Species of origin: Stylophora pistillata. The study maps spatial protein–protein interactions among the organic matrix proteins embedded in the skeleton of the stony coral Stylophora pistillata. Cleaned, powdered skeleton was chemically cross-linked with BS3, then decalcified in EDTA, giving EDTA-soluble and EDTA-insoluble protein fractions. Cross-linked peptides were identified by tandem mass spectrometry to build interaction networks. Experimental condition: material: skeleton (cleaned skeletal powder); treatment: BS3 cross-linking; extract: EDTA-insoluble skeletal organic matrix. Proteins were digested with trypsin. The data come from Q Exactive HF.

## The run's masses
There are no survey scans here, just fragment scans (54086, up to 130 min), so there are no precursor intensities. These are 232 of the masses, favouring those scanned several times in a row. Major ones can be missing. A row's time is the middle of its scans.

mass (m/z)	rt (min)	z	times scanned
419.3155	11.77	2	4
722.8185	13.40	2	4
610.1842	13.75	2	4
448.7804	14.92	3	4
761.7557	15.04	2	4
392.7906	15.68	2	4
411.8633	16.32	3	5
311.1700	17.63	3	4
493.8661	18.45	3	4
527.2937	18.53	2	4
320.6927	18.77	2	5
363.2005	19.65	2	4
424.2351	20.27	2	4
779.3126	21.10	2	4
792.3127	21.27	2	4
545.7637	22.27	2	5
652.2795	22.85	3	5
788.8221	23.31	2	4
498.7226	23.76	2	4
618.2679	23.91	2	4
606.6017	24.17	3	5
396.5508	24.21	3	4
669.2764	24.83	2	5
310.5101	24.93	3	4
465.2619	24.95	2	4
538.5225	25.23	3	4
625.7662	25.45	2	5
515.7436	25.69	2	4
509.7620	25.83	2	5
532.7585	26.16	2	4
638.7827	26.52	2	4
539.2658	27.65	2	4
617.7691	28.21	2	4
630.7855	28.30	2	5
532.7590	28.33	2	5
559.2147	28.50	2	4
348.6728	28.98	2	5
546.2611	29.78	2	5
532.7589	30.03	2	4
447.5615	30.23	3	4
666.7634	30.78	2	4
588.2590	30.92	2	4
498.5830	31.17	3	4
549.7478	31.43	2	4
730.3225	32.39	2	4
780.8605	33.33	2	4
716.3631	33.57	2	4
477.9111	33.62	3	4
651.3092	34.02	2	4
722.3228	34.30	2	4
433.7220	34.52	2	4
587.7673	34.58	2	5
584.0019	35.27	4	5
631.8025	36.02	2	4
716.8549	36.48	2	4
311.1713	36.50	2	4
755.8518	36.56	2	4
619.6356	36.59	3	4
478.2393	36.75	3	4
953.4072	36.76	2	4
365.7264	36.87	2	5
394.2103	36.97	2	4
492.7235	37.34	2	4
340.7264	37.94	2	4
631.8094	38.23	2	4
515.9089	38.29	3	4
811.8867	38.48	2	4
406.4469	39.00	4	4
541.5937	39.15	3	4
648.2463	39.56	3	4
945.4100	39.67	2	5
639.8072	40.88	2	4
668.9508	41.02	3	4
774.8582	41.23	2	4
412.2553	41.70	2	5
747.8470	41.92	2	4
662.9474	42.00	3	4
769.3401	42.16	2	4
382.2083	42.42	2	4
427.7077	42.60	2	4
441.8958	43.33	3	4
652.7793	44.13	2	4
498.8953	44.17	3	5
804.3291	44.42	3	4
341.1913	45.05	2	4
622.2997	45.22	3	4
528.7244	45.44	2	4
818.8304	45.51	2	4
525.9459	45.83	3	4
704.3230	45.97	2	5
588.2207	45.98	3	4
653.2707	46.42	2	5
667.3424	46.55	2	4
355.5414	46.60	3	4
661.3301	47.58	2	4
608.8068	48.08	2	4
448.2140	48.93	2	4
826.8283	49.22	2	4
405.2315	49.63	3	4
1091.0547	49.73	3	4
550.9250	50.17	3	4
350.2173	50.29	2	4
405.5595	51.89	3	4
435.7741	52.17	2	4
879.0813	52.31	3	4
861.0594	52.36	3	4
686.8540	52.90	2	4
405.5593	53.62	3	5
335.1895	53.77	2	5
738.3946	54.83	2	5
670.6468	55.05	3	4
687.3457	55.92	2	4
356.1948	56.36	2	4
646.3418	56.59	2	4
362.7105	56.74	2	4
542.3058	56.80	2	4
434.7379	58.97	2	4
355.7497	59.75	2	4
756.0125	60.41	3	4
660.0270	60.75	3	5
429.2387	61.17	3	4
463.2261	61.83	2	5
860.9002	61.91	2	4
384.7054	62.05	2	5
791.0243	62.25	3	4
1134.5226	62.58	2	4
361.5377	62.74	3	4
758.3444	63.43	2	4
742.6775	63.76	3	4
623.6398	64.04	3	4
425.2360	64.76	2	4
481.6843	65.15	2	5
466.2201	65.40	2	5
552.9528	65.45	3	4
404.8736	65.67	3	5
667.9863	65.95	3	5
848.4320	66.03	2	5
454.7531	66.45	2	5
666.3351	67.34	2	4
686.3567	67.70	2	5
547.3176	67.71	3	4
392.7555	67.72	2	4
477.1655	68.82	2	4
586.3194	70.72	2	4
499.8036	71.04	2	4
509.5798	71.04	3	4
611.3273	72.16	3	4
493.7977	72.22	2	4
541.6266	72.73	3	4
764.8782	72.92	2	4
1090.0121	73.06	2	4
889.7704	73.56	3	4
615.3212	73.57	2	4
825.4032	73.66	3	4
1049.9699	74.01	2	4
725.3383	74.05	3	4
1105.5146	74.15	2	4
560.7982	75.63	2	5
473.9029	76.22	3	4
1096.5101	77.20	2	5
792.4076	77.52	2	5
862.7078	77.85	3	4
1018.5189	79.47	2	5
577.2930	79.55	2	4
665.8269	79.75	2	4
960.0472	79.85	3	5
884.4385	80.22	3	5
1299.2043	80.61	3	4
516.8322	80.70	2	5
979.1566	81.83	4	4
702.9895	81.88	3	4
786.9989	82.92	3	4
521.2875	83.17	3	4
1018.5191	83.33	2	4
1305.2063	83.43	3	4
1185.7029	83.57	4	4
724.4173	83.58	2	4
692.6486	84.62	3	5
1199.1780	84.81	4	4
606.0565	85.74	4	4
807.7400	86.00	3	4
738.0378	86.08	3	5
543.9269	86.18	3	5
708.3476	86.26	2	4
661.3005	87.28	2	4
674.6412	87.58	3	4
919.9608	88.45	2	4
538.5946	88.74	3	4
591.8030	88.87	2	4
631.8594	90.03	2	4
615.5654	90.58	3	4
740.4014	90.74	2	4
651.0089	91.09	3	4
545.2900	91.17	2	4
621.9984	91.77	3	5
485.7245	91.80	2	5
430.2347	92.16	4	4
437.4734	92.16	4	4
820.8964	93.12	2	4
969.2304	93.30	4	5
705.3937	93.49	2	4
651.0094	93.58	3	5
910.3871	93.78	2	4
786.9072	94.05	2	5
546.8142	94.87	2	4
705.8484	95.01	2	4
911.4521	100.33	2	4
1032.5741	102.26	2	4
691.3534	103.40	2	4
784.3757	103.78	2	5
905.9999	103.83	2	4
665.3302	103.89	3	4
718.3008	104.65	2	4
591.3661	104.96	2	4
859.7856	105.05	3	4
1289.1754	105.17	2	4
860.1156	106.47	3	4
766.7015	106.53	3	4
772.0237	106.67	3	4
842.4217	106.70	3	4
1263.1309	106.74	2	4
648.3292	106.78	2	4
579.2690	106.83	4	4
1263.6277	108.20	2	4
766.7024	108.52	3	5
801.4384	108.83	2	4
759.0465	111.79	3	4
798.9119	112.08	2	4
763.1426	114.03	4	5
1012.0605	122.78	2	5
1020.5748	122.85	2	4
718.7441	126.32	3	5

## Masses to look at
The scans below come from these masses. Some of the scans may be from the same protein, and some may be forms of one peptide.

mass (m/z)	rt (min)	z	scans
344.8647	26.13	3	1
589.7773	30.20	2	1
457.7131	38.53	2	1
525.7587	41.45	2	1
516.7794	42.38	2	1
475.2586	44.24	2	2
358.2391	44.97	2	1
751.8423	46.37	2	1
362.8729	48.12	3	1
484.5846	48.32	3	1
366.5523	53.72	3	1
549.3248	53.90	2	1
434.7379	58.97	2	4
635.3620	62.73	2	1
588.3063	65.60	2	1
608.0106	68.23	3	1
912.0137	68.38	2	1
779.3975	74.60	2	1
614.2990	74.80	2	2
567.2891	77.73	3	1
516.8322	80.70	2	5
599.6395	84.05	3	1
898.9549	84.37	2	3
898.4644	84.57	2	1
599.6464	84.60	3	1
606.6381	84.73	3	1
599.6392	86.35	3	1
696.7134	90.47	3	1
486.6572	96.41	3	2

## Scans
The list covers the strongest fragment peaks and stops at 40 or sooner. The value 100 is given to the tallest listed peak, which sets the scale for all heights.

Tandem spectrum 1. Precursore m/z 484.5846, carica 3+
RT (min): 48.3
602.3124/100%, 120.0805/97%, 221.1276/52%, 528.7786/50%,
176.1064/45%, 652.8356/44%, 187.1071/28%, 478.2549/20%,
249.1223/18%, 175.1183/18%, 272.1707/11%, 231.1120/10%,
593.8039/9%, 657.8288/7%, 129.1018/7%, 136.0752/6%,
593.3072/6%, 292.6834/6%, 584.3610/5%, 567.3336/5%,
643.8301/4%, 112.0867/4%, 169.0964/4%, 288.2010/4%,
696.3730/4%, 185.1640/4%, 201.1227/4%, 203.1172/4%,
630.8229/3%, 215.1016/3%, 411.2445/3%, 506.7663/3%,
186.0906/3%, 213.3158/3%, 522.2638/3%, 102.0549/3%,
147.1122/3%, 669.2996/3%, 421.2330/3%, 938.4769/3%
Best match: FTFTNQEGVRPR (prob. 99%)
Labelled peaks:
175.1183  y1
272.1707  y2
584.3610  y5
292.6834  y5++
421.2330  y7++
478.2549  y8++
528.7786  y9++
602.3124  y10++
652.8356  y11++
249.1223  b2
411.2445  y3-NH3
567.3336  y5-NH3
696.3730  y6-NH3
938.4769  y8-NH3
593.3072  y10-H2O++
593.8039  y10-NH3++
643.8301  y11-H2O++
231.1120  b2-H2O
221.1276  a2
102.0549  imm. E
112.0867  imm. R-NH3
120.0805  imm. F

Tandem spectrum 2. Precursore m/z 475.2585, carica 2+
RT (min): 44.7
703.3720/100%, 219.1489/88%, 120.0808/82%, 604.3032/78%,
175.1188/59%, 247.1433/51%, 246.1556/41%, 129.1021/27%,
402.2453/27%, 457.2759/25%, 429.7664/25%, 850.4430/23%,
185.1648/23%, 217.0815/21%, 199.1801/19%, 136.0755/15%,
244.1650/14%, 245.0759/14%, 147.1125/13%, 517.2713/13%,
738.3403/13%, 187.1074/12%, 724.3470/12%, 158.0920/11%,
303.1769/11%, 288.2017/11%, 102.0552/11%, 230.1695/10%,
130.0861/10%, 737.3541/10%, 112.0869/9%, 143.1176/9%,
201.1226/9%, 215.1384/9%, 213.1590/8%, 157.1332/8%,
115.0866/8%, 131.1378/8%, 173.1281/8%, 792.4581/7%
Best match: VFVSN[Deamidated]VAGR (prob. 99%)
Labelled peaks:
175.1188  y1
303.1769  y3
402.2453  y4
517.2713  y5
604.3032  y6
703.3720  y7
850.4430  y8
247.1433  b2
158.0920  y1-NH3
219.1489  a2
187.1074  int VS
112.0869  imm. R-NH3
120.0808  imm. F

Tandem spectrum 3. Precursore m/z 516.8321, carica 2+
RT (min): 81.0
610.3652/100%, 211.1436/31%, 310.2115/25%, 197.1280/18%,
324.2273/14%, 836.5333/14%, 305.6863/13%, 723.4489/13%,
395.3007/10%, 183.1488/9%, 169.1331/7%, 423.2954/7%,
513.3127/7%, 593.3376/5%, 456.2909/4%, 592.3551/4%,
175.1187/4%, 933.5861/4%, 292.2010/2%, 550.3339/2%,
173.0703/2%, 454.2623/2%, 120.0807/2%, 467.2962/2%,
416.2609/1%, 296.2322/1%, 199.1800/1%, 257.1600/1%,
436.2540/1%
Best match: VPLIPPGALR (prob. 99%)
Labelled peaks:
175.1187  y1
416.2609  y4
513.3127  y5
257.1600  y5++
610.3652  y6
305.6863  y6++
723.4489  y7
836.5333  y8
933.5861  y9
467.2962  y9++
197.1280  b2
310.2115  b3
423.2954  b4
593.3376  y6-NH3
292.2010  b3-H2O
169.1331  a2
395.3007  a4
183.1488  int PL-CO
211.1436  int PL
324.2273  int PLI
436.2540  int PPGAL

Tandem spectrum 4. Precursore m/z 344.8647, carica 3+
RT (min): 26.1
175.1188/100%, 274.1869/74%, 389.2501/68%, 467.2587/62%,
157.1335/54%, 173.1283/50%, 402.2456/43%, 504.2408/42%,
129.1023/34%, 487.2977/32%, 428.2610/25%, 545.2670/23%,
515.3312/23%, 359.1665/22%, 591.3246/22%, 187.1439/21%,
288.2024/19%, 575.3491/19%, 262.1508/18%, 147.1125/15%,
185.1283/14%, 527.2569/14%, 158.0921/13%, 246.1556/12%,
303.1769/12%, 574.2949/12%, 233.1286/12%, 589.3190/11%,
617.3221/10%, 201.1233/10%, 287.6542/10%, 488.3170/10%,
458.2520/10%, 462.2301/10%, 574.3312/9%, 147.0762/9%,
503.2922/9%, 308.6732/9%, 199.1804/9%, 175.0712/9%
Best match: VSRN[Deamidated]SVTIR (prob. 98%)
Labelled peaks:
175.1188  y1
288.2024  y2
389.2501  y3
488.3170  y4
575.3491  y5
467.2587  y8++
545.2670  b5
158.0921  y1-NH3
458.2520  y8-H2O++
527.2569  b5-H2O
359.1665  int SRN[Deamidated]

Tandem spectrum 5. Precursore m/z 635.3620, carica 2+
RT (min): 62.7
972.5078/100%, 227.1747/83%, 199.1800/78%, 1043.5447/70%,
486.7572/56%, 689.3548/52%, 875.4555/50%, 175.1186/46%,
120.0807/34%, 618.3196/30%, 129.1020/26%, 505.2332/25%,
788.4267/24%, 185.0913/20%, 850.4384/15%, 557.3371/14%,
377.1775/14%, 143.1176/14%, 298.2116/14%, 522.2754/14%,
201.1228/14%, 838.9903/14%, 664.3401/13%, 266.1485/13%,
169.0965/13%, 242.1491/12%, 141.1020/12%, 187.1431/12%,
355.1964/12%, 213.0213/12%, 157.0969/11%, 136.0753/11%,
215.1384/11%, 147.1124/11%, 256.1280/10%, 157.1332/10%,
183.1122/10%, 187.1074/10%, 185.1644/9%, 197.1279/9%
Best match: LIAPSVAIQSN[Deamidated]R (prob. 98%)
Labelled peaks:
175.1186  y1
377.1775  y3
505.2332  y4
618.3196  y5
689.3548  y6
788.4267  y7
875.4555  y8
972.5078  y9
486.7572  y9++
1043.5447  y10
522.2754  y10++
227.1747  b2
298.2116  b3
199.1800  a2
141.1020  int AP-CO
157.0969  int PS-CO
169.0965  int AP
185.0913  int PS
187.1074  int SV
242.1491  int IQ
256.1280  int APS
355.1964  int APSV

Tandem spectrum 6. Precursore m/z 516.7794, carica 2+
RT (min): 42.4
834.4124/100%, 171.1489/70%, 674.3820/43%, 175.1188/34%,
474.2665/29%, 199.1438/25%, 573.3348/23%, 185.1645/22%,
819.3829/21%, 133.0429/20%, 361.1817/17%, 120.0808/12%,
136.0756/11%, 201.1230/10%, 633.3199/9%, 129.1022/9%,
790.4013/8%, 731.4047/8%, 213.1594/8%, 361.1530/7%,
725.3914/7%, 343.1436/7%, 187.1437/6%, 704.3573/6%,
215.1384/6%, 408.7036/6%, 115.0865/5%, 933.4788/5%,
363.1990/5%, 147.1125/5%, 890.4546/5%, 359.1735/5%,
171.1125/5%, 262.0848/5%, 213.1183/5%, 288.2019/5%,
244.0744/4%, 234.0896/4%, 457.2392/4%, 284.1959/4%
Best match: VVC[Carbamidomethyl]TVIGER (prob. 99%)
Labelled peaks:
175.1188  y1
361.1817  y3
474.2665  y4
573.3348  y5
674.3820  y6
834.4124  y7
933.4788  y8
199.1438  b2
359.1735  b3
457.2392  y4-NH3
408.7036  y7-H2O++
171.1489  a2
171.1125  int IG
185.1645  int VI-CO
201.1230  int TV
213.1594  int VI
234.0896  int C[Carbamidomethyl]T-CO
244.0744  int C[Carbamidomethyl]T-H2O
262.0848  int C[Carbamidomethyl]T
343.1436  int VC[Carbamidomethyl]T-H2O
361.1530  int VC[Carbamidomethyl]T
133.0429  imm. C(cam)

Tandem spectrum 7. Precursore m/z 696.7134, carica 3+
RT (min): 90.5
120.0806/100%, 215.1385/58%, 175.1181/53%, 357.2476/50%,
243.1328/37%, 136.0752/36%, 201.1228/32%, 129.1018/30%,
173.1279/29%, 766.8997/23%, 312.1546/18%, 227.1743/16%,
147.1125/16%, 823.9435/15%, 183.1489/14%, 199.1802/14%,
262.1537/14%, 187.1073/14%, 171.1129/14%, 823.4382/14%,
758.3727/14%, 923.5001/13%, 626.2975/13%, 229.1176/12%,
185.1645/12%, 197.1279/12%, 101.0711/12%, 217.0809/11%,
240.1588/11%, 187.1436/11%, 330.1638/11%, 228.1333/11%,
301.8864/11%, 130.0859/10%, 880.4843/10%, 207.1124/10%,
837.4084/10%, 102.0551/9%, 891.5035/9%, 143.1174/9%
Best match: LQ[Deamidated]SLLTDESAM[Oxidation]GNILKPLK (prob. 75%)
Labelled peaks:
147.1125  y1
357.2476  y3
766.8997  y14++
823.4382  y15++
923.5001  y17++
243.1328  b2
330.1638  b3
129.1018  y1-H2O
130.0859  y1-NH3
891.5035  y17-CH4SO++
312.1546  b3-H2O
215.1385  a2
102.0551  imm. E
823.9435  y15++ 13C

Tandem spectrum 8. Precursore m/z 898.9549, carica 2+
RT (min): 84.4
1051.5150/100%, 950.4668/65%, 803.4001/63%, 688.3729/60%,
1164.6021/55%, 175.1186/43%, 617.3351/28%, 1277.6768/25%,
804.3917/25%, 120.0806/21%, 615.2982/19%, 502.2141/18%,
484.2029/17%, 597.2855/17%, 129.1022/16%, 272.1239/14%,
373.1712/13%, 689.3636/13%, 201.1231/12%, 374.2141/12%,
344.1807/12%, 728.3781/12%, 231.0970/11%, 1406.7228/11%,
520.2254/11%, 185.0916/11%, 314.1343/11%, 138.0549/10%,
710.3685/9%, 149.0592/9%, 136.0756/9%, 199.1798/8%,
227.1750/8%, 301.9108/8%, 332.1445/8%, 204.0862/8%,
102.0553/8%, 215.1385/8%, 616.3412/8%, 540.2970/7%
Best match: TSTTELLTFN[Deamidated]AGSVAQR (prob. 98%)
Labelled peaks:
175.1186  y1
374.2141  y3
617.3351  y6
688.3729  y7
803.4001  y8
950.4668  y9
1051.5150  y10
1164.6021  y11
1277.6768  y12
1406.7228  y13
520.2254  b5
272.1239  b3-H2O
373.1712  b4-H2O
502.2141  b5-H2O
615.2982  b6-H2O
728.3781  b7-H2O
199.1798  int LL-CO
215.1385  int LT
227.1750  int LL
231.0970  int TE
314.1343  int TTE-H2O
332.1445  int TTE
344.1807  int TEL
102.0553  imm. E
120.0806  imm. F

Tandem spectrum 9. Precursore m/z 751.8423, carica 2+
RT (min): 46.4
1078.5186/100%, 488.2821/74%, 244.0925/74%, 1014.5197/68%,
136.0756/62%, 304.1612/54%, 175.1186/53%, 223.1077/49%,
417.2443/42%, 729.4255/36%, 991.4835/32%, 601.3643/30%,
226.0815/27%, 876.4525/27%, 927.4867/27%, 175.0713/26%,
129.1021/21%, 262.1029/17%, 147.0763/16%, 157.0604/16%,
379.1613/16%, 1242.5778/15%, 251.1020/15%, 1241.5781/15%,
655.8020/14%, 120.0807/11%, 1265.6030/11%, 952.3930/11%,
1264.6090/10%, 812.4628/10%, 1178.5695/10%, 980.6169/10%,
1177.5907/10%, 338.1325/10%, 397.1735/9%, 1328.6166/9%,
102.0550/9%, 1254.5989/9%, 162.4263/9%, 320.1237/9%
Best match: SSSYSDM[Oxidation]QIAIER (prob. 99%)
Labelled peaks:
175.1186  y1
304.1612  y2
417.2443  y3
488.2821  y4
601.3643  y5
729.4255  y6
876.4525  y7
991.4835  y8
1078.5186  y9
1241.5781  y10
1328.6166  y11
175.0713  b2
262.1029  b3
812.4628  y7-CH4SO
927.4867  y8-CH4SO
1014.5197  y9-CH4SO
1177.5907  y10-CH4SO
1264.6090  y11-CH4SO
655.8020  y11-H2O++
157.0604  b2-H2O
244.0925  b3-H2O
147.0763  a2
223.1077  int SY-CO
251.1020  int SY
320.1237  int SSY-H2O
338.1325  int SSY
102.0550  imm. E
136.0756  imm. Y
1242.5778  y10 13C
1265.6030  y11-CH4SO 13C

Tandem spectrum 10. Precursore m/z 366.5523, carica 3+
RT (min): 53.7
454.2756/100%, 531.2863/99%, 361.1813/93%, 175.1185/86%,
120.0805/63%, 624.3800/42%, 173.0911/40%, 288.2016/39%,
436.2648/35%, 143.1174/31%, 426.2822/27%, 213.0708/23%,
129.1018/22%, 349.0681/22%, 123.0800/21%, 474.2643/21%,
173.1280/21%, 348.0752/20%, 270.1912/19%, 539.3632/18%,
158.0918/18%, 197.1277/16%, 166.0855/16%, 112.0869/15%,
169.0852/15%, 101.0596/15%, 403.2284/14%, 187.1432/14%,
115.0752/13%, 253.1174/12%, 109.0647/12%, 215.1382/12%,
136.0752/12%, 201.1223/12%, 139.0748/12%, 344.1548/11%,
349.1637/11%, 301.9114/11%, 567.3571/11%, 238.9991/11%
Best match: RIPSIGIGER (prob. 99%)
Labelled peaks:
175.1185  y1
361.1813  y3
474.2643  y4
531.2863  y5
270.1912  b2
454.2756  b4
567.3571  b5
624.3800  b6
158.0918  y1-NH3
344.1548  y3-NH3
436.2648  b4-H2O
426.2822  a4
539.3632  a5
173.1280  int SI-CO
201.1223  int SI
112.0869  imm. R-NH3

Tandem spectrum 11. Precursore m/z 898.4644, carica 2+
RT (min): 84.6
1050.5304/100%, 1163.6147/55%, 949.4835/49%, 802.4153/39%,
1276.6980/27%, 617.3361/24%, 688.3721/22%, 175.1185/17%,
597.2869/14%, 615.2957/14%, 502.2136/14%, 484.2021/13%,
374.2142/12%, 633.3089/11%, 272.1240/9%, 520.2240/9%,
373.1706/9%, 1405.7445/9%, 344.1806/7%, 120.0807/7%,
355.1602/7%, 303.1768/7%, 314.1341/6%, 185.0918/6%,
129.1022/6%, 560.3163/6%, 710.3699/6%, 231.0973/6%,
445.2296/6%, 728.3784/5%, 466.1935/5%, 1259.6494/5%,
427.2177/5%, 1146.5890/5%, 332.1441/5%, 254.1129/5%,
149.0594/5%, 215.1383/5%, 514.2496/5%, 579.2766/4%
Relative to scan 8, the neutral mass is about 0.98 Da lighter. Recurring here: scan 8's b5, y1, y3, y6 and y7. Shifted by that mass: that scan's y8 to 802.4153, y9 to 949.4835, y10 to 1050.5304, y11 to 1163.6147, y12 to 1276.6980.
Best match: TSTTELLTFNAGSVAQR (prob. 99%)
Labelled peaks:
175.1185  y1
303.1768  y2
374.2142  y3
560.3163  y5
617.3361  y6
688.3721  y7
802.4153  y8
949.4835  y9
1050.5304  y10
1163.6147  y11
1276.6980  y12
1405.7445  y13
520.2240  b5
633.3089  b6
1146.5890  y11-NH3
272.1240  b3-H2O
373.1706  b4-H2O
502.2136  b5-H2O
615.2957  b6-H2O
728.3784  b7-H2O
215.1383  int LT
231.0973  int TE
314.1341  int TTE-H2O
332.1441  int TTE
344.1806  int TEL
445.2296  int TTEL
120.0807  imm. F

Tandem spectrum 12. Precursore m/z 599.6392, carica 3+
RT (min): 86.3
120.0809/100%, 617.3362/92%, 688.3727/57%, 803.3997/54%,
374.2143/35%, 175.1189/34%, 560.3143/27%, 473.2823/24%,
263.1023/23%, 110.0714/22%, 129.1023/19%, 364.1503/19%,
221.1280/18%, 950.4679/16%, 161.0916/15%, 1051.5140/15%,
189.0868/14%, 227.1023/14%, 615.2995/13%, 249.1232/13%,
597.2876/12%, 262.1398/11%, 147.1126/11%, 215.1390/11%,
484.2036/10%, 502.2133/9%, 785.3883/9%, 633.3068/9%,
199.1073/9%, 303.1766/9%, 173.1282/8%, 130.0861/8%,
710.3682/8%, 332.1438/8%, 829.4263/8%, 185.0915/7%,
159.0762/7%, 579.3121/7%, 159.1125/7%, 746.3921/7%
The same neutral mass as scan 8, in a different charge state, but 2 min later. Recurring here: that scan's y1, y3, y6, y7, y8, y9 and y10.
Best match: TSTTELLTFN[Deamidated]AGSVAQR (prob. 99%)
Labelled peaks:
175.1189  y1
303.1766  y2
374.2143  y3
473.2823  y4
560.3143  y5
617.3362  y6
688.3727  y7
803.3997  y8
950.4679  y9
1051.5140  y10
189.0868  b2
633.3068  b6
746.3921  b7
785.3883  y8-H2O
502.2133  b5-H2O
615.2995  b6-H2O
829.4263  b8-H2O
161.0916  a2
262.1398  a3
215.1390  int LT
221.1280  int TF-CO
249.1232  int TF
263.1023  int FN[Deamidated]
332.1438  int TTE
364.1503  int TFN[Deamidated]
120.0809  imm. F

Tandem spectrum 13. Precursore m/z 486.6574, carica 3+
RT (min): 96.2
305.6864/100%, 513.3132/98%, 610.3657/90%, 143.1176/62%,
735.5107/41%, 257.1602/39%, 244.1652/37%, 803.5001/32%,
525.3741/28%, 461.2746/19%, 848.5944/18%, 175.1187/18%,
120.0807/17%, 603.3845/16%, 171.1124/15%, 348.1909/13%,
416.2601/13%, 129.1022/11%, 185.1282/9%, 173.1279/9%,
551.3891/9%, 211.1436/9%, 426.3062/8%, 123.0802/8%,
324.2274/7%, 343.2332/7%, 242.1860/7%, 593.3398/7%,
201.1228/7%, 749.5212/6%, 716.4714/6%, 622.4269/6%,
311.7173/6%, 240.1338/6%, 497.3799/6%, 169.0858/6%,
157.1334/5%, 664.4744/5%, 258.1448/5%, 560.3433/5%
Relative to scan 3, the neutral mass is about 425.30 Da heavier. Recurring here: scan 3's y1, y4, y5, y5++, y6 and y6++. Moved by the same mass: that scan's b2 to 622.4269 (b6 here), b3 to 735.5107 (b7 here), b4 to 848.5944 (b8 here).
Best match: ALLKVPLIPPGALR (prob. 99%)
Labelled peaks:
175.1187  y1
416.2601  y4
513.3132  y5
257.1602  y5++
610.3657  y6
305.6864  y6++
185.1282  b2
426.3062  b4
525.3741  b5
622.4269  b6
311.7173  b6++
735.5107  b7
848.5944  b8
593.3398  y6-NH3
157.1334  a2
497.3799  a5
211.1436  int PL
242.1860  int LK
324.2274  int PLI

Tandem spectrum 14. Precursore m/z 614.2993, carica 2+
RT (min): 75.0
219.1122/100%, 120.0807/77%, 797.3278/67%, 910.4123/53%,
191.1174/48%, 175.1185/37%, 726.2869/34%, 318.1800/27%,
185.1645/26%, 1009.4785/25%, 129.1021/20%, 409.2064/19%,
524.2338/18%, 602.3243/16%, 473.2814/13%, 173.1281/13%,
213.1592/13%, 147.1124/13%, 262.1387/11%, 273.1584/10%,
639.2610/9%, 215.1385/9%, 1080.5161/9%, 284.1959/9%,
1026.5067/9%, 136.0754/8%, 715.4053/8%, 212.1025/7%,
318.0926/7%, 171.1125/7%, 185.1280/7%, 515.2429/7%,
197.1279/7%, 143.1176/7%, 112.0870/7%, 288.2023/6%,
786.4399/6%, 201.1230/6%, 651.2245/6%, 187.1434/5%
Best match: FAVLASDDFDK (prob. 99%)
Labelled peaks:
147.1124  y1
262.1387  y2
409.2064  y3
524.2338  y4
639.2610  y5
726.2869  y6
797.3278  y7
910.4123  y8
1009.4785  y9
1080.5161  y10
219.1122  b2
318.1800  b3
129.1021  y1-H2O
191.1174  a2
143.1176  int AV-CO
171.1125  int AV
185.1280  int LA
185.1645  int VL-CO
213.1592  int VL
284.1959  int AVL
318.0926  int SDD
120.0807  imm. F

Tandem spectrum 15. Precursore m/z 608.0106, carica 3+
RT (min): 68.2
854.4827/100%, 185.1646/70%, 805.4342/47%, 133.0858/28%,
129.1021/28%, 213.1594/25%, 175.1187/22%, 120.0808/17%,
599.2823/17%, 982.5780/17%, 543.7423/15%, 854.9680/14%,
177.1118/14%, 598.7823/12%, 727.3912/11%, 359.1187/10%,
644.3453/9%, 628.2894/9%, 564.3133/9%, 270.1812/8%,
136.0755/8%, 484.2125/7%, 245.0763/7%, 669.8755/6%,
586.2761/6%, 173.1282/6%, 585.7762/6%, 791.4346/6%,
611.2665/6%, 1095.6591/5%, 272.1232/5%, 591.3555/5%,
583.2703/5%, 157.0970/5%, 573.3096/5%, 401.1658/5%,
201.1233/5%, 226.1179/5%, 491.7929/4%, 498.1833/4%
Best match: IVGVDENLKPLAGQVNR (prob. 99%)
Labelled peaks:
175.1187  y1
573.3096  y5
644.3453  y6
854.4827  y8
982.5780  y9
491.7929  y9++
1095.6591  y10
669.8755  y12++
727.3912  y13++
805.4342  y15++
854.9680  y16++
213.1594  b2
270.1812  b3
185.1646  a2
129.1021  int VG-CO
157.0970  int VG
245.0763  int DE
272.1232  int GVD
359.1187  int DEN
401.1658  int GVDE

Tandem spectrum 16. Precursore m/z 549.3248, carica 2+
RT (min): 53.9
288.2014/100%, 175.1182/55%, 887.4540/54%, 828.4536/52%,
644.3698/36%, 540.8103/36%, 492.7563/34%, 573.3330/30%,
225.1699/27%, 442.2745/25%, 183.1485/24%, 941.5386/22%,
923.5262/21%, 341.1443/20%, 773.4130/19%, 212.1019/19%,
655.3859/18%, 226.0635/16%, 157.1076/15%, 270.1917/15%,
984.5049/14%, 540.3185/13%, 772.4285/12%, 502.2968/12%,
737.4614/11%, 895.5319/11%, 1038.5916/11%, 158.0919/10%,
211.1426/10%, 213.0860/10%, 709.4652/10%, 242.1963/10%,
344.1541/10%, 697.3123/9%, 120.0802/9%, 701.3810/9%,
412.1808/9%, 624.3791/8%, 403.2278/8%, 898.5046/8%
Same neutral mass as scan 10, in a different charge state and at about the same time. Shared peaks include that scan's b2, b6 and y1.
Best match: RIPSIGIGER (prob. 99%)
Labelled peaks:
175.1182  y1
644.3698  y6
828.4536  y8
941.5386  y9
270.1917  b2
624.3791  b6
737.4614  b7
923.5262  b9
157.1076  y1-H2O
158.0919  y1-NH3
344.1541  y3-NH3
242.1963  a2
709.4652  a7
895.5319  a9
540.3185  parent-H2O++
540.8103  parent-NH3++

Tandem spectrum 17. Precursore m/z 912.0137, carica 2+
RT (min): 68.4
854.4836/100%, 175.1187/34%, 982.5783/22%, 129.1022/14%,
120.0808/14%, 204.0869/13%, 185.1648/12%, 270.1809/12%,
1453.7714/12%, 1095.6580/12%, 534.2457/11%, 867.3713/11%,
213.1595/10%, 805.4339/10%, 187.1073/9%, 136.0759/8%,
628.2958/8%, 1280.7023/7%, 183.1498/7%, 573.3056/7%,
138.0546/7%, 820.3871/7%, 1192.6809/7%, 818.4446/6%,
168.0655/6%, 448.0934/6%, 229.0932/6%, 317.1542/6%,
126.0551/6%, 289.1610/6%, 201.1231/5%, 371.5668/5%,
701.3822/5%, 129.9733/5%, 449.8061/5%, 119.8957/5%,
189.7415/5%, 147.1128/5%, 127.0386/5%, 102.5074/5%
Best match: IVGVDENLKPLAGQVNR selected as M+1 (prob. 99%)
Labelled peaks:
175.1187  y1
289.1610  y2
573.3056  y5
854.4836  y8
982.5783  y9
1095.6580  y10
1453.7714  y13
805.4339  y15++
213.1595  b2
270.1809  b3
1192.6809  y11-NH3
185.1648  a2

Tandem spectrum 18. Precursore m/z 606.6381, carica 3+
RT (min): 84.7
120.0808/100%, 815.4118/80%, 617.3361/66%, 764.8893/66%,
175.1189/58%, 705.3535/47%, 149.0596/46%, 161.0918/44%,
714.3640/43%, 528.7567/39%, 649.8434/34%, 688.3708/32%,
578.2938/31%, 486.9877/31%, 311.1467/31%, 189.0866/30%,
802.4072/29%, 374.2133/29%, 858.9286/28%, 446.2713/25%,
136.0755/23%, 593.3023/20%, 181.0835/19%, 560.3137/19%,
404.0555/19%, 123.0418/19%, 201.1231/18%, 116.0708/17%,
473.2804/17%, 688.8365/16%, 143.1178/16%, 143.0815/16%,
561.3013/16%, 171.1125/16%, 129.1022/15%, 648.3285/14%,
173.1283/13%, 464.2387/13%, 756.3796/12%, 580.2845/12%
Best match: no reliable match

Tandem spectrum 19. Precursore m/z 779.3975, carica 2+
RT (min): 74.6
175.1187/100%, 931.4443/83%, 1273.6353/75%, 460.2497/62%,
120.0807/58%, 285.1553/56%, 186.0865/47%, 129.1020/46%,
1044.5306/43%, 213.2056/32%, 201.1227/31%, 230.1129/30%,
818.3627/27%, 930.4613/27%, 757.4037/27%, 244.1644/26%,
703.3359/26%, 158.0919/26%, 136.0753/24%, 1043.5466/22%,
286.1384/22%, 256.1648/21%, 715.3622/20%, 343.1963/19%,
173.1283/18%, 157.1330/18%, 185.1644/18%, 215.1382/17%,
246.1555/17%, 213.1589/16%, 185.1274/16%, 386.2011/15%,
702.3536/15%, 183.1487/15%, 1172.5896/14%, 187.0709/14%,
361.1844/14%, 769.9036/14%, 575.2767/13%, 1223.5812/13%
Best match: NAVTQIIDQDGIDR (prob. 75%)
Labelled peaks:
175.1187  y1
460.2497  y4
575.2767  y5
703.3359  y6
818.3627  y7
931.4443  y8
1044.5306  y9
1172.5896  y10
1273.6353  y11
186.0865  b2
285.1553  b3
386.2011  b4
158.0919  a2
173.1283  int VT-CO
201.1227  int VT
230.1129  int TQ
286.1384  int DGI
343.1963  int TQI

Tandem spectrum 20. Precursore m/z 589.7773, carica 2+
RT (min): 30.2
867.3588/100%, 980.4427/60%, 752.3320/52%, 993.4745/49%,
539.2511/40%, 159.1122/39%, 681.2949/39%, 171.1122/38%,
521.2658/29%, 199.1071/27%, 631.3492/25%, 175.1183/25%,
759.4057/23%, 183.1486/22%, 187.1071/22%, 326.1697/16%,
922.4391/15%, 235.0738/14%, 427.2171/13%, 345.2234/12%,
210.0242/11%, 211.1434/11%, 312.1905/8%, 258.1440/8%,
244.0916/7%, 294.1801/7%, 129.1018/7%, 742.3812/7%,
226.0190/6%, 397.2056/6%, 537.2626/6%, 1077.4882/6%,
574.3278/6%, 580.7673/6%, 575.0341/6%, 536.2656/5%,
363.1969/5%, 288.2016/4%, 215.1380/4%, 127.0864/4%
Best match: TPLDAC[Carbamidomethyl]GTTSR (prob. 99%)
Labelled peaks:
175.1183  y1
363.1969  y3
521.2658  y5
681.2949  y6
752.3320  y7
867.3588  y8
980.4427  y9
1077.4882  y10
539.2511  y10++
199.1071  b2
312.1905  b3
427.2171  b4
294.1801  b3-H2O
171.1122  a2
580.7673  parent-H2O++
183.1486  int PL-CO
211.1434  int PL
326.1697  int PLD
397.2056  int PLDA

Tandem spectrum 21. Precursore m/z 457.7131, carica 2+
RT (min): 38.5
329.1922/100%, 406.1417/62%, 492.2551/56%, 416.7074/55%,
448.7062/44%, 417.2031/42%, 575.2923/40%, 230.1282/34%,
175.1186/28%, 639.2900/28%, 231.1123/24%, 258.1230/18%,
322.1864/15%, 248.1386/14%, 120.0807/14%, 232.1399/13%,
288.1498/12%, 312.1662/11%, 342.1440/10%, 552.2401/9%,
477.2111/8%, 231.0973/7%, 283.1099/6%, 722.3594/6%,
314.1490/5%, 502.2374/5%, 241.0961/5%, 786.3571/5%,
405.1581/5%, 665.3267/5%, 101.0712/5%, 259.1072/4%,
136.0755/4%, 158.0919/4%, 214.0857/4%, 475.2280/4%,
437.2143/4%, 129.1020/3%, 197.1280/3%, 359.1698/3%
Best match: QFM[Oxidation]YPGR (prob. 99%)
Labelled peaks:
175.1186  y1
232.1399  y2
329.1922  y3
492.2551  y4
639.2900  y5
786.3571  y6
158.0919  y1-NH3
312.1662  y3-NH3
475.2280  y4-NH3
575.2923  y5-CH4SO
722.3594  y6-CH4SO
258.1230  b2-H2O
259.1072  b2-NH3
359.1698  b3-CH4SO
405.1581  b3-H2O
406.1417  b3-NH3
101.0712  a1
248.1386  a2
448.7062  parent-H2O++
120.0807  imm. F
136.0755  imm. Y

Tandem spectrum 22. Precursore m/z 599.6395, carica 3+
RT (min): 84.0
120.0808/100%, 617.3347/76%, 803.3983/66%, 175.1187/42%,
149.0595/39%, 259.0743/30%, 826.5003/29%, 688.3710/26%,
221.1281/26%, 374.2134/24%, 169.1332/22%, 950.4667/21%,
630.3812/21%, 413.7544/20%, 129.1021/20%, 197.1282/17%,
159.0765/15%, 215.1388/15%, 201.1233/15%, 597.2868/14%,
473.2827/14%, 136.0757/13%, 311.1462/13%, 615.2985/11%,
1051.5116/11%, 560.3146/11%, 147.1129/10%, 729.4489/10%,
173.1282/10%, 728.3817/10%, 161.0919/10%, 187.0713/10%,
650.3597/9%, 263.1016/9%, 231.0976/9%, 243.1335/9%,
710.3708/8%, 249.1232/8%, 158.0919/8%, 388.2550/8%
The same precursor as scan 12, but 2 min earlier. Shared peaks include that scan's y3, y4, y5, y6, y7, y8, y9 and y10.
Best match: TSTTELLTFN[Deamidated]AGSVAQR (prob. 99%)
Labelled peaks:
175.1187  y1
374.2134  y3
473.2827  y4
560.3146  y5
617.3347  y6
688.3710  y7
803.3983  y8
950.4667  y9
1051.5116  y10
158.0919  y1-NH3
615.2985  b6-H2O
728.3817  b7-H2O
161.0919  a2
159.0765  int N[Deamidated]A-CO
187.0713  int N[Deamidated]A
197.1282  int LT-H2O
215.1388  int LT
221.1281  int TF-CO
231.0976  int TE
243.1335  int EL
249.1232  int TF
263.1016  int FN[Deamidated]
120.0808  imm. F

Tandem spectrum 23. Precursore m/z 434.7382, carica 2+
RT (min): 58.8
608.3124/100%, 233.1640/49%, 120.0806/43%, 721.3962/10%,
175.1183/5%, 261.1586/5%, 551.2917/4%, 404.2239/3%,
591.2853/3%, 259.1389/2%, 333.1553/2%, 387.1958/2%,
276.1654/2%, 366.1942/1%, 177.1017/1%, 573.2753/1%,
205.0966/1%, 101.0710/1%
Best match: FIGFQTR (prob. 98%)
Labelled peaks:
175.1183  y1
276.1654  y2
404.2239  y3
551.2917  y4
608.3124  y5
721.3962  y6
261.1586  b2
259.1389  y2-NH3
387.1958  y3-NH3
591.2853  y5-NH3
233.1640  a2
177.1017  int GF-CO
205.0966  int GF
333.1553  int GFQ
101.0710  imm. Q
120.0806  imm. F

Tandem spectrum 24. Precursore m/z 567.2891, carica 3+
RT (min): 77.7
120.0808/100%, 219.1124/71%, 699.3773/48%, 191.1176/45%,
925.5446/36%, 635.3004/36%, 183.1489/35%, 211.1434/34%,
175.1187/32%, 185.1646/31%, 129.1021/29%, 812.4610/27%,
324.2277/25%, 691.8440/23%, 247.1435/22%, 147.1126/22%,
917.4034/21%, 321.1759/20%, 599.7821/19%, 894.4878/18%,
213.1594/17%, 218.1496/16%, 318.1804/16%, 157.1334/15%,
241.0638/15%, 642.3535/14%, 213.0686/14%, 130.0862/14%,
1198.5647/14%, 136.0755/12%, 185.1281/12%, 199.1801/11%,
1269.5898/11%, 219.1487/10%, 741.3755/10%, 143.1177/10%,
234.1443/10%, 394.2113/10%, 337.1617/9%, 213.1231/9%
Relative to scan 14, the neutral mass is about 472.26 Da heavier. The peaks in common include that scan's b2, b3 and y1. Shifted by that mass: that scan's y6 to 1198.5647 (y11 here), y7 to 1269.5898 (y12 here).
Best match: FAVLASDDFDKAVSSK (prob. 90%)
Labelled peaks:
147.1126  y1
234.1443  y2
321.1759  y3
1198.5647  y11
599.7821  y11++
1269.5898  y12
635.3004  y12++
691.8440  y13++
741.3755  y14++
219.1124  b2
318.1804  b3
129.1021  y1-H2O
130.0862  y1-NH3
191.1176  a2
157.1334  int LA-CO
185.1281  int LA
185.1646  int VL-CO
213.1594  int VL
120.0808  imm. F

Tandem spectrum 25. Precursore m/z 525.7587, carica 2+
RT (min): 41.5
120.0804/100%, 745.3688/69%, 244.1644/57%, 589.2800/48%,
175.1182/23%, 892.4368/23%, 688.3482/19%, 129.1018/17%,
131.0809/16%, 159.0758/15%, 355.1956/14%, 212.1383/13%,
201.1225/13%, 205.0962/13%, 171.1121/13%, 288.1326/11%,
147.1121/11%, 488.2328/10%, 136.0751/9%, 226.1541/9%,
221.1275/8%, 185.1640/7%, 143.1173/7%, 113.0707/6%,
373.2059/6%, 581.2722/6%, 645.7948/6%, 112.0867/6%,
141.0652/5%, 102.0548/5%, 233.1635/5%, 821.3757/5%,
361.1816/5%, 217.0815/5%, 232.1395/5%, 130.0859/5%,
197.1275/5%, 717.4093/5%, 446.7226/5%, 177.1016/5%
Best match: GTFGVTDEPK (prob. 99%)
Labelled peaks:
147.1121  y1
244.1644  y2
373.2059  y3
488.2328  y4
589.2800  y5
688.3482  y6
745.3688  y7
892.4368  y8
446.7226  y8++
159.0758  b2
129.1018  y1-H2O
130.0859  y1-NH3
226.1541  y2-H2O
355.1956  y3-H2O
141.0652  b2-H2O
288.1326  b3-H2O
131.0809  a2
177.1016  int FG-CO
201.1225  int VT
205.0962  int FG
217.0815  int TD
102.0548  imm. E
120.0804  imm. F

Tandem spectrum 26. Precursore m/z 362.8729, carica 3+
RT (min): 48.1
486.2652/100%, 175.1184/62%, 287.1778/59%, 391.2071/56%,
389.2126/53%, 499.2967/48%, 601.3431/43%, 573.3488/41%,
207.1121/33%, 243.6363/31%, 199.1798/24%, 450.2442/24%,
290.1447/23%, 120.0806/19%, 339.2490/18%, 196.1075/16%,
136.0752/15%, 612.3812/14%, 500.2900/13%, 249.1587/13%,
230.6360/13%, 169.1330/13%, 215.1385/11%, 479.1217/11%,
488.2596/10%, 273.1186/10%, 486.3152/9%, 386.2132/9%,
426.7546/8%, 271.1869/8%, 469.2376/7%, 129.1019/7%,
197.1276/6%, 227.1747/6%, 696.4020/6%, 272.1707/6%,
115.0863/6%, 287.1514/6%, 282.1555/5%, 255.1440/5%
Best match: SFRPLPVDR (prob. 99%)
Labelled peaks:
175.1184  y1
290.1447  y2
389.2126  y3
486.2652  y4
243.6363  y4++
696.4020  y6
426.7546  y7++
500.2900  y8++
391.2071  b3
196.1075  b3++
488.2596  b4
601.3431  b5
273.1186  y2-NH3
469.2376  y4-NH3
207.1121  a2
573.3488  a5
169.1330  int PV-CO
197.1276  int PV
120.0806  imm. F

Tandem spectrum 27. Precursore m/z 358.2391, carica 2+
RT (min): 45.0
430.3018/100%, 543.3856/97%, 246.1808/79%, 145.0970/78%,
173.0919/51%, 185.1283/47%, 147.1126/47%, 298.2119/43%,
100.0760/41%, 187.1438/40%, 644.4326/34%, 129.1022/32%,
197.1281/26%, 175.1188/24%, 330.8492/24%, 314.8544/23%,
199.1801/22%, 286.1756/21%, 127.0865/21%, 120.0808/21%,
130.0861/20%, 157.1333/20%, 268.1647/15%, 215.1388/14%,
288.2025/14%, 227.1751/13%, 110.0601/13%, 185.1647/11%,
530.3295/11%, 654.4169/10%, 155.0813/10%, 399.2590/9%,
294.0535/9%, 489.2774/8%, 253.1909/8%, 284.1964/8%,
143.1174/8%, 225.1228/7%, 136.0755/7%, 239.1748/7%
Best match: unidentified

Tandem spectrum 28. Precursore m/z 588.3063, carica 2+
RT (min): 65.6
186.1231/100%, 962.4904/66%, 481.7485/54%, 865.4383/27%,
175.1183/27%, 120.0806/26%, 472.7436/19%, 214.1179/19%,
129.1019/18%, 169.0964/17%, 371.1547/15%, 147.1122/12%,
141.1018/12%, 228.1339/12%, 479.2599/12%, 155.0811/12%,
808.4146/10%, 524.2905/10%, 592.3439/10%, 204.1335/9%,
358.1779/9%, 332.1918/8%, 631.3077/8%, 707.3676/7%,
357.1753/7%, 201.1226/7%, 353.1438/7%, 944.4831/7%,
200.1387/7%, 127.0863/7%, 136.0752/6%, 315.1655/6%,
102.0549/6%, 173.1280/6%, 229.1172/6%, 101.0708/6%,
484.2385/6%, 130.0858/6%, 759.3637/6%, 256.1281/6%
Best match: NVPGTN[Deamidated]LFQGK (prob. 99%)
Labelled peaks:
147.1122  y1
204.1335  y2
332.1918  y3
479.2599  y4
592.3439  y5
707.3676  y6
808.4146  y7
865.4383  y8
962.4904  y9
481.7485  y9++
214.1179  b2
129.1019  y1-H2O
130.0858  y1-NH3
315.1655  y3-NH3
944.4831  y9-H2O
472.7436  y9-H2O++
186.1231  a2
127.0863  int PG-CO
155.0811  int PG
201.1226  int N[Deamidated]L-CO
229.1172  int N[Deamidated]L
256.1281  int PGT
371.1547  int PGTN[Deamidated]
484.2385  int PGTN[Deamidated]L
631.3077  int PGTN[Deamidated]LF
101.0708  imm. Q
120.0806  imm. F

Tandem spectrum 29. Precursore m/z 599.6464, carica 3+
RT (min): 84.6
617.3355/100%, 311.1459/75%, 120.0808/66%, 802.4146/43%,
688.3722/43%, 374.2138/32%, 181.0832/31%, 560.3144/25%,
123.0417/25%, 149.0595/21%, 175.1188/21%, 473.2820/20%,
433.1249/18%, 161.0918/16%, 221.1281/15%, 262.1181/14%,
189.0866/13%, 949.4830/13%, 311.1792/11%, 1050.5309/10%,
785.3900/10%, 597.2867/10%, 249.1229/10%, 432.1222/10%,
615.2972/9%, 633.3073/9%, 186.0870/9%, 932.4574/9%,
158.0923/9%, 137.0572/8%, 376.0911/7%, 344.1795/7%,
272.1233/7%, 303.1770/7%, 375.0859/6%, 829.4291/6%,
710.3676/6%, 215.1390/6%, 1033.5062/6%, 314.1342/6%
Best match: TSTTELLTFNAGSVAQR selected as M+1 (prob. 99%)
Labelled peaks:
175.1188  y1
303.1770  y2
374.2138  y3
473.2820  y4
560.3144  y5
617.3355  y6
688.3722  y7
802.4146  y8
949.4830  y9
1050.5309  y10
189.0866  b2
633.3073  b6
158.0923  y1-NH3
785.3900  y8-NH3
932.4574  y9-NH3
1033.5062  y10-NH3
272.1233  b3-H2O
615.2972  b6-H2O
829.4291  b8-H2O
161.0918  a2
186.0870  int NA
215.1390  int LT
221.1281  int TF-CO
249.1229  int TF
262.1181  int FN
344.1795  int TEL
120.0808  imm. F

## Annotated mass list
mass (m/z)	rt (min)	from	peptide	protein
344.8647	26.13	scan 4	VSRN[Deamidated]SVTIR	GPR112
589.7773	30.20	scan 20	TPLDAC[Carbamidomethyl]GTTSR	NCAM2
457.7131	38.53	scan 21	QFM[Oxidation]YPGR	Uncharacterized protein (A0A2B4RH34)
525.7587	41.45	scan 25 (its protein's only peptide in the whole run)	GTFGVTDEPK	Glb1l2 (rests on one peptide)
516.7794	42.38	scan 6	VVC[Carbamidomethyl]TVIGER	NCAM2
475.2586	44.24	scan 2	VFVSN[Deamidated]VAGR	NCAM2
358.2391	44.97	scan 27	unknown	-
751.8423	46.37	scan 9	SSSYSDM[Oxidation]QIAIER	GPR112
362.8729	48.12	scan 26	SFRPLPVDR	HMCN2
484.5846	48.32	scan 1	FTFTNQEGVRPR	NCAM2
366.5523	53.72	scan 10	RIPSIGIGER	Uncharacterized protein (A0A2B4RM50)
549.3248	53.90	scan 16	RIPSIGIGER	Uncharacterized protein (A0A2B4RM50)
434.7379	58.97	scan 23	FIGFQTR	Uncharacterized protein (A0A2B4RH34)
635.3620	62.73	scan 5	LIAPSVAIQSN[Deamidated]R	GPR112
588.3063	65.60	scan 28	NVPGTN[Deamidated]LFQGK	Uncharacterized protein (A0A2B4RM50)
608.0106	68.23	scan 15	IVGVDENLKPLAGQVNR	CPAMD8
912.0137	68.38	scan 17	IVGVDENLKPLAGQVNR selected as M+1	CPAMD8
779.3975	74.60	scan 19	NAVTQIIDQDGIDR (uncertain)	-
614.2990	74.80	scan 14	FAVLASDDFDK	GPC1
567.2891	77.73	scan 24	FAVLASDDFDKAVSSK	GPC1
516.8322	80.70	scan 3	VPLIPPGALR	Uncharacterized protein (A0A2B4RH34)
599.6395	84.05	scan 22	TSTTELLTFN[Deamidated]AGSVAQR	Uncharacterized protein (A0A2B4RH34)
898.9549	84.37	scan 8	TSTTELLTFN[Deamidated]AGSVAQR	Uncharacterized protein (A0A2B4RH34)
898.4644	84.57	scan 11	TSTTELLTFNAGSVAQR	Uncharacterized protein (A0A2B4RH34)
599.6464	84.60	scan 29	TSTTELLTFNAGSVAQR selected as M+1	Uncharacterized protein (A0A2B4RH34)
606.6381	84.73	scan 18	unknown	-
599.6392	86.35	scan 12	TSTTELLTFN[Deamidated]AGSVAQR	Uncharacterized protein (A0A2B4RH34)
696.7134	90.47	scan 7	LQ[Deamidated]SLLTDESAM[Oxidation]GNILKPLK (uncertain)	GPR112, if the peptide is right
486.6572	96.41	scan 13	ALLKVPLIPPGALR	Uncharacterized protein (A0A2B4RH34)

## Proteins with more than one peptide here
- Scans 1, 2, 6 and 20: 4 peptides of Neural cell adhesion molecule 2 (NCAM2, A0A2B4S6C7). These scans cover residues 49-57, 375-386, 494-502 and 584-594 of its 887 residues.
- Scans 3, 8, 11, 12, 13, 21, 22, 23 and 29: 5 peptides of Uncharacterized protein (AWC38_SpisGene19252, A0A2B4RH34). These scans cover residues 44-74, 109-115 and 152-158 of its 222 residues.
- Scans 4, 5 and 9: 3 peptides of Putative G-protein coupled receptor 112 (GPR112, A0A2B4RNY0). These scans cover residues 440-452, 522-530 and 715-726 of its 1806 residues. Scan 7 may belong here too.
- Scans 10, 16 and 28: 2 peptides of Uncharacterized protein (AWC38_SpisGene18351, A0A2B4RM50). These scans cover residues 936-945 and 1010-1020 of its 2122 residues.
- Scans 14 and 24: 2 peptides of Glypican-1 (GPC1, A0A2B4SDA6). These scans cover residues 75-90 of its 373 residues.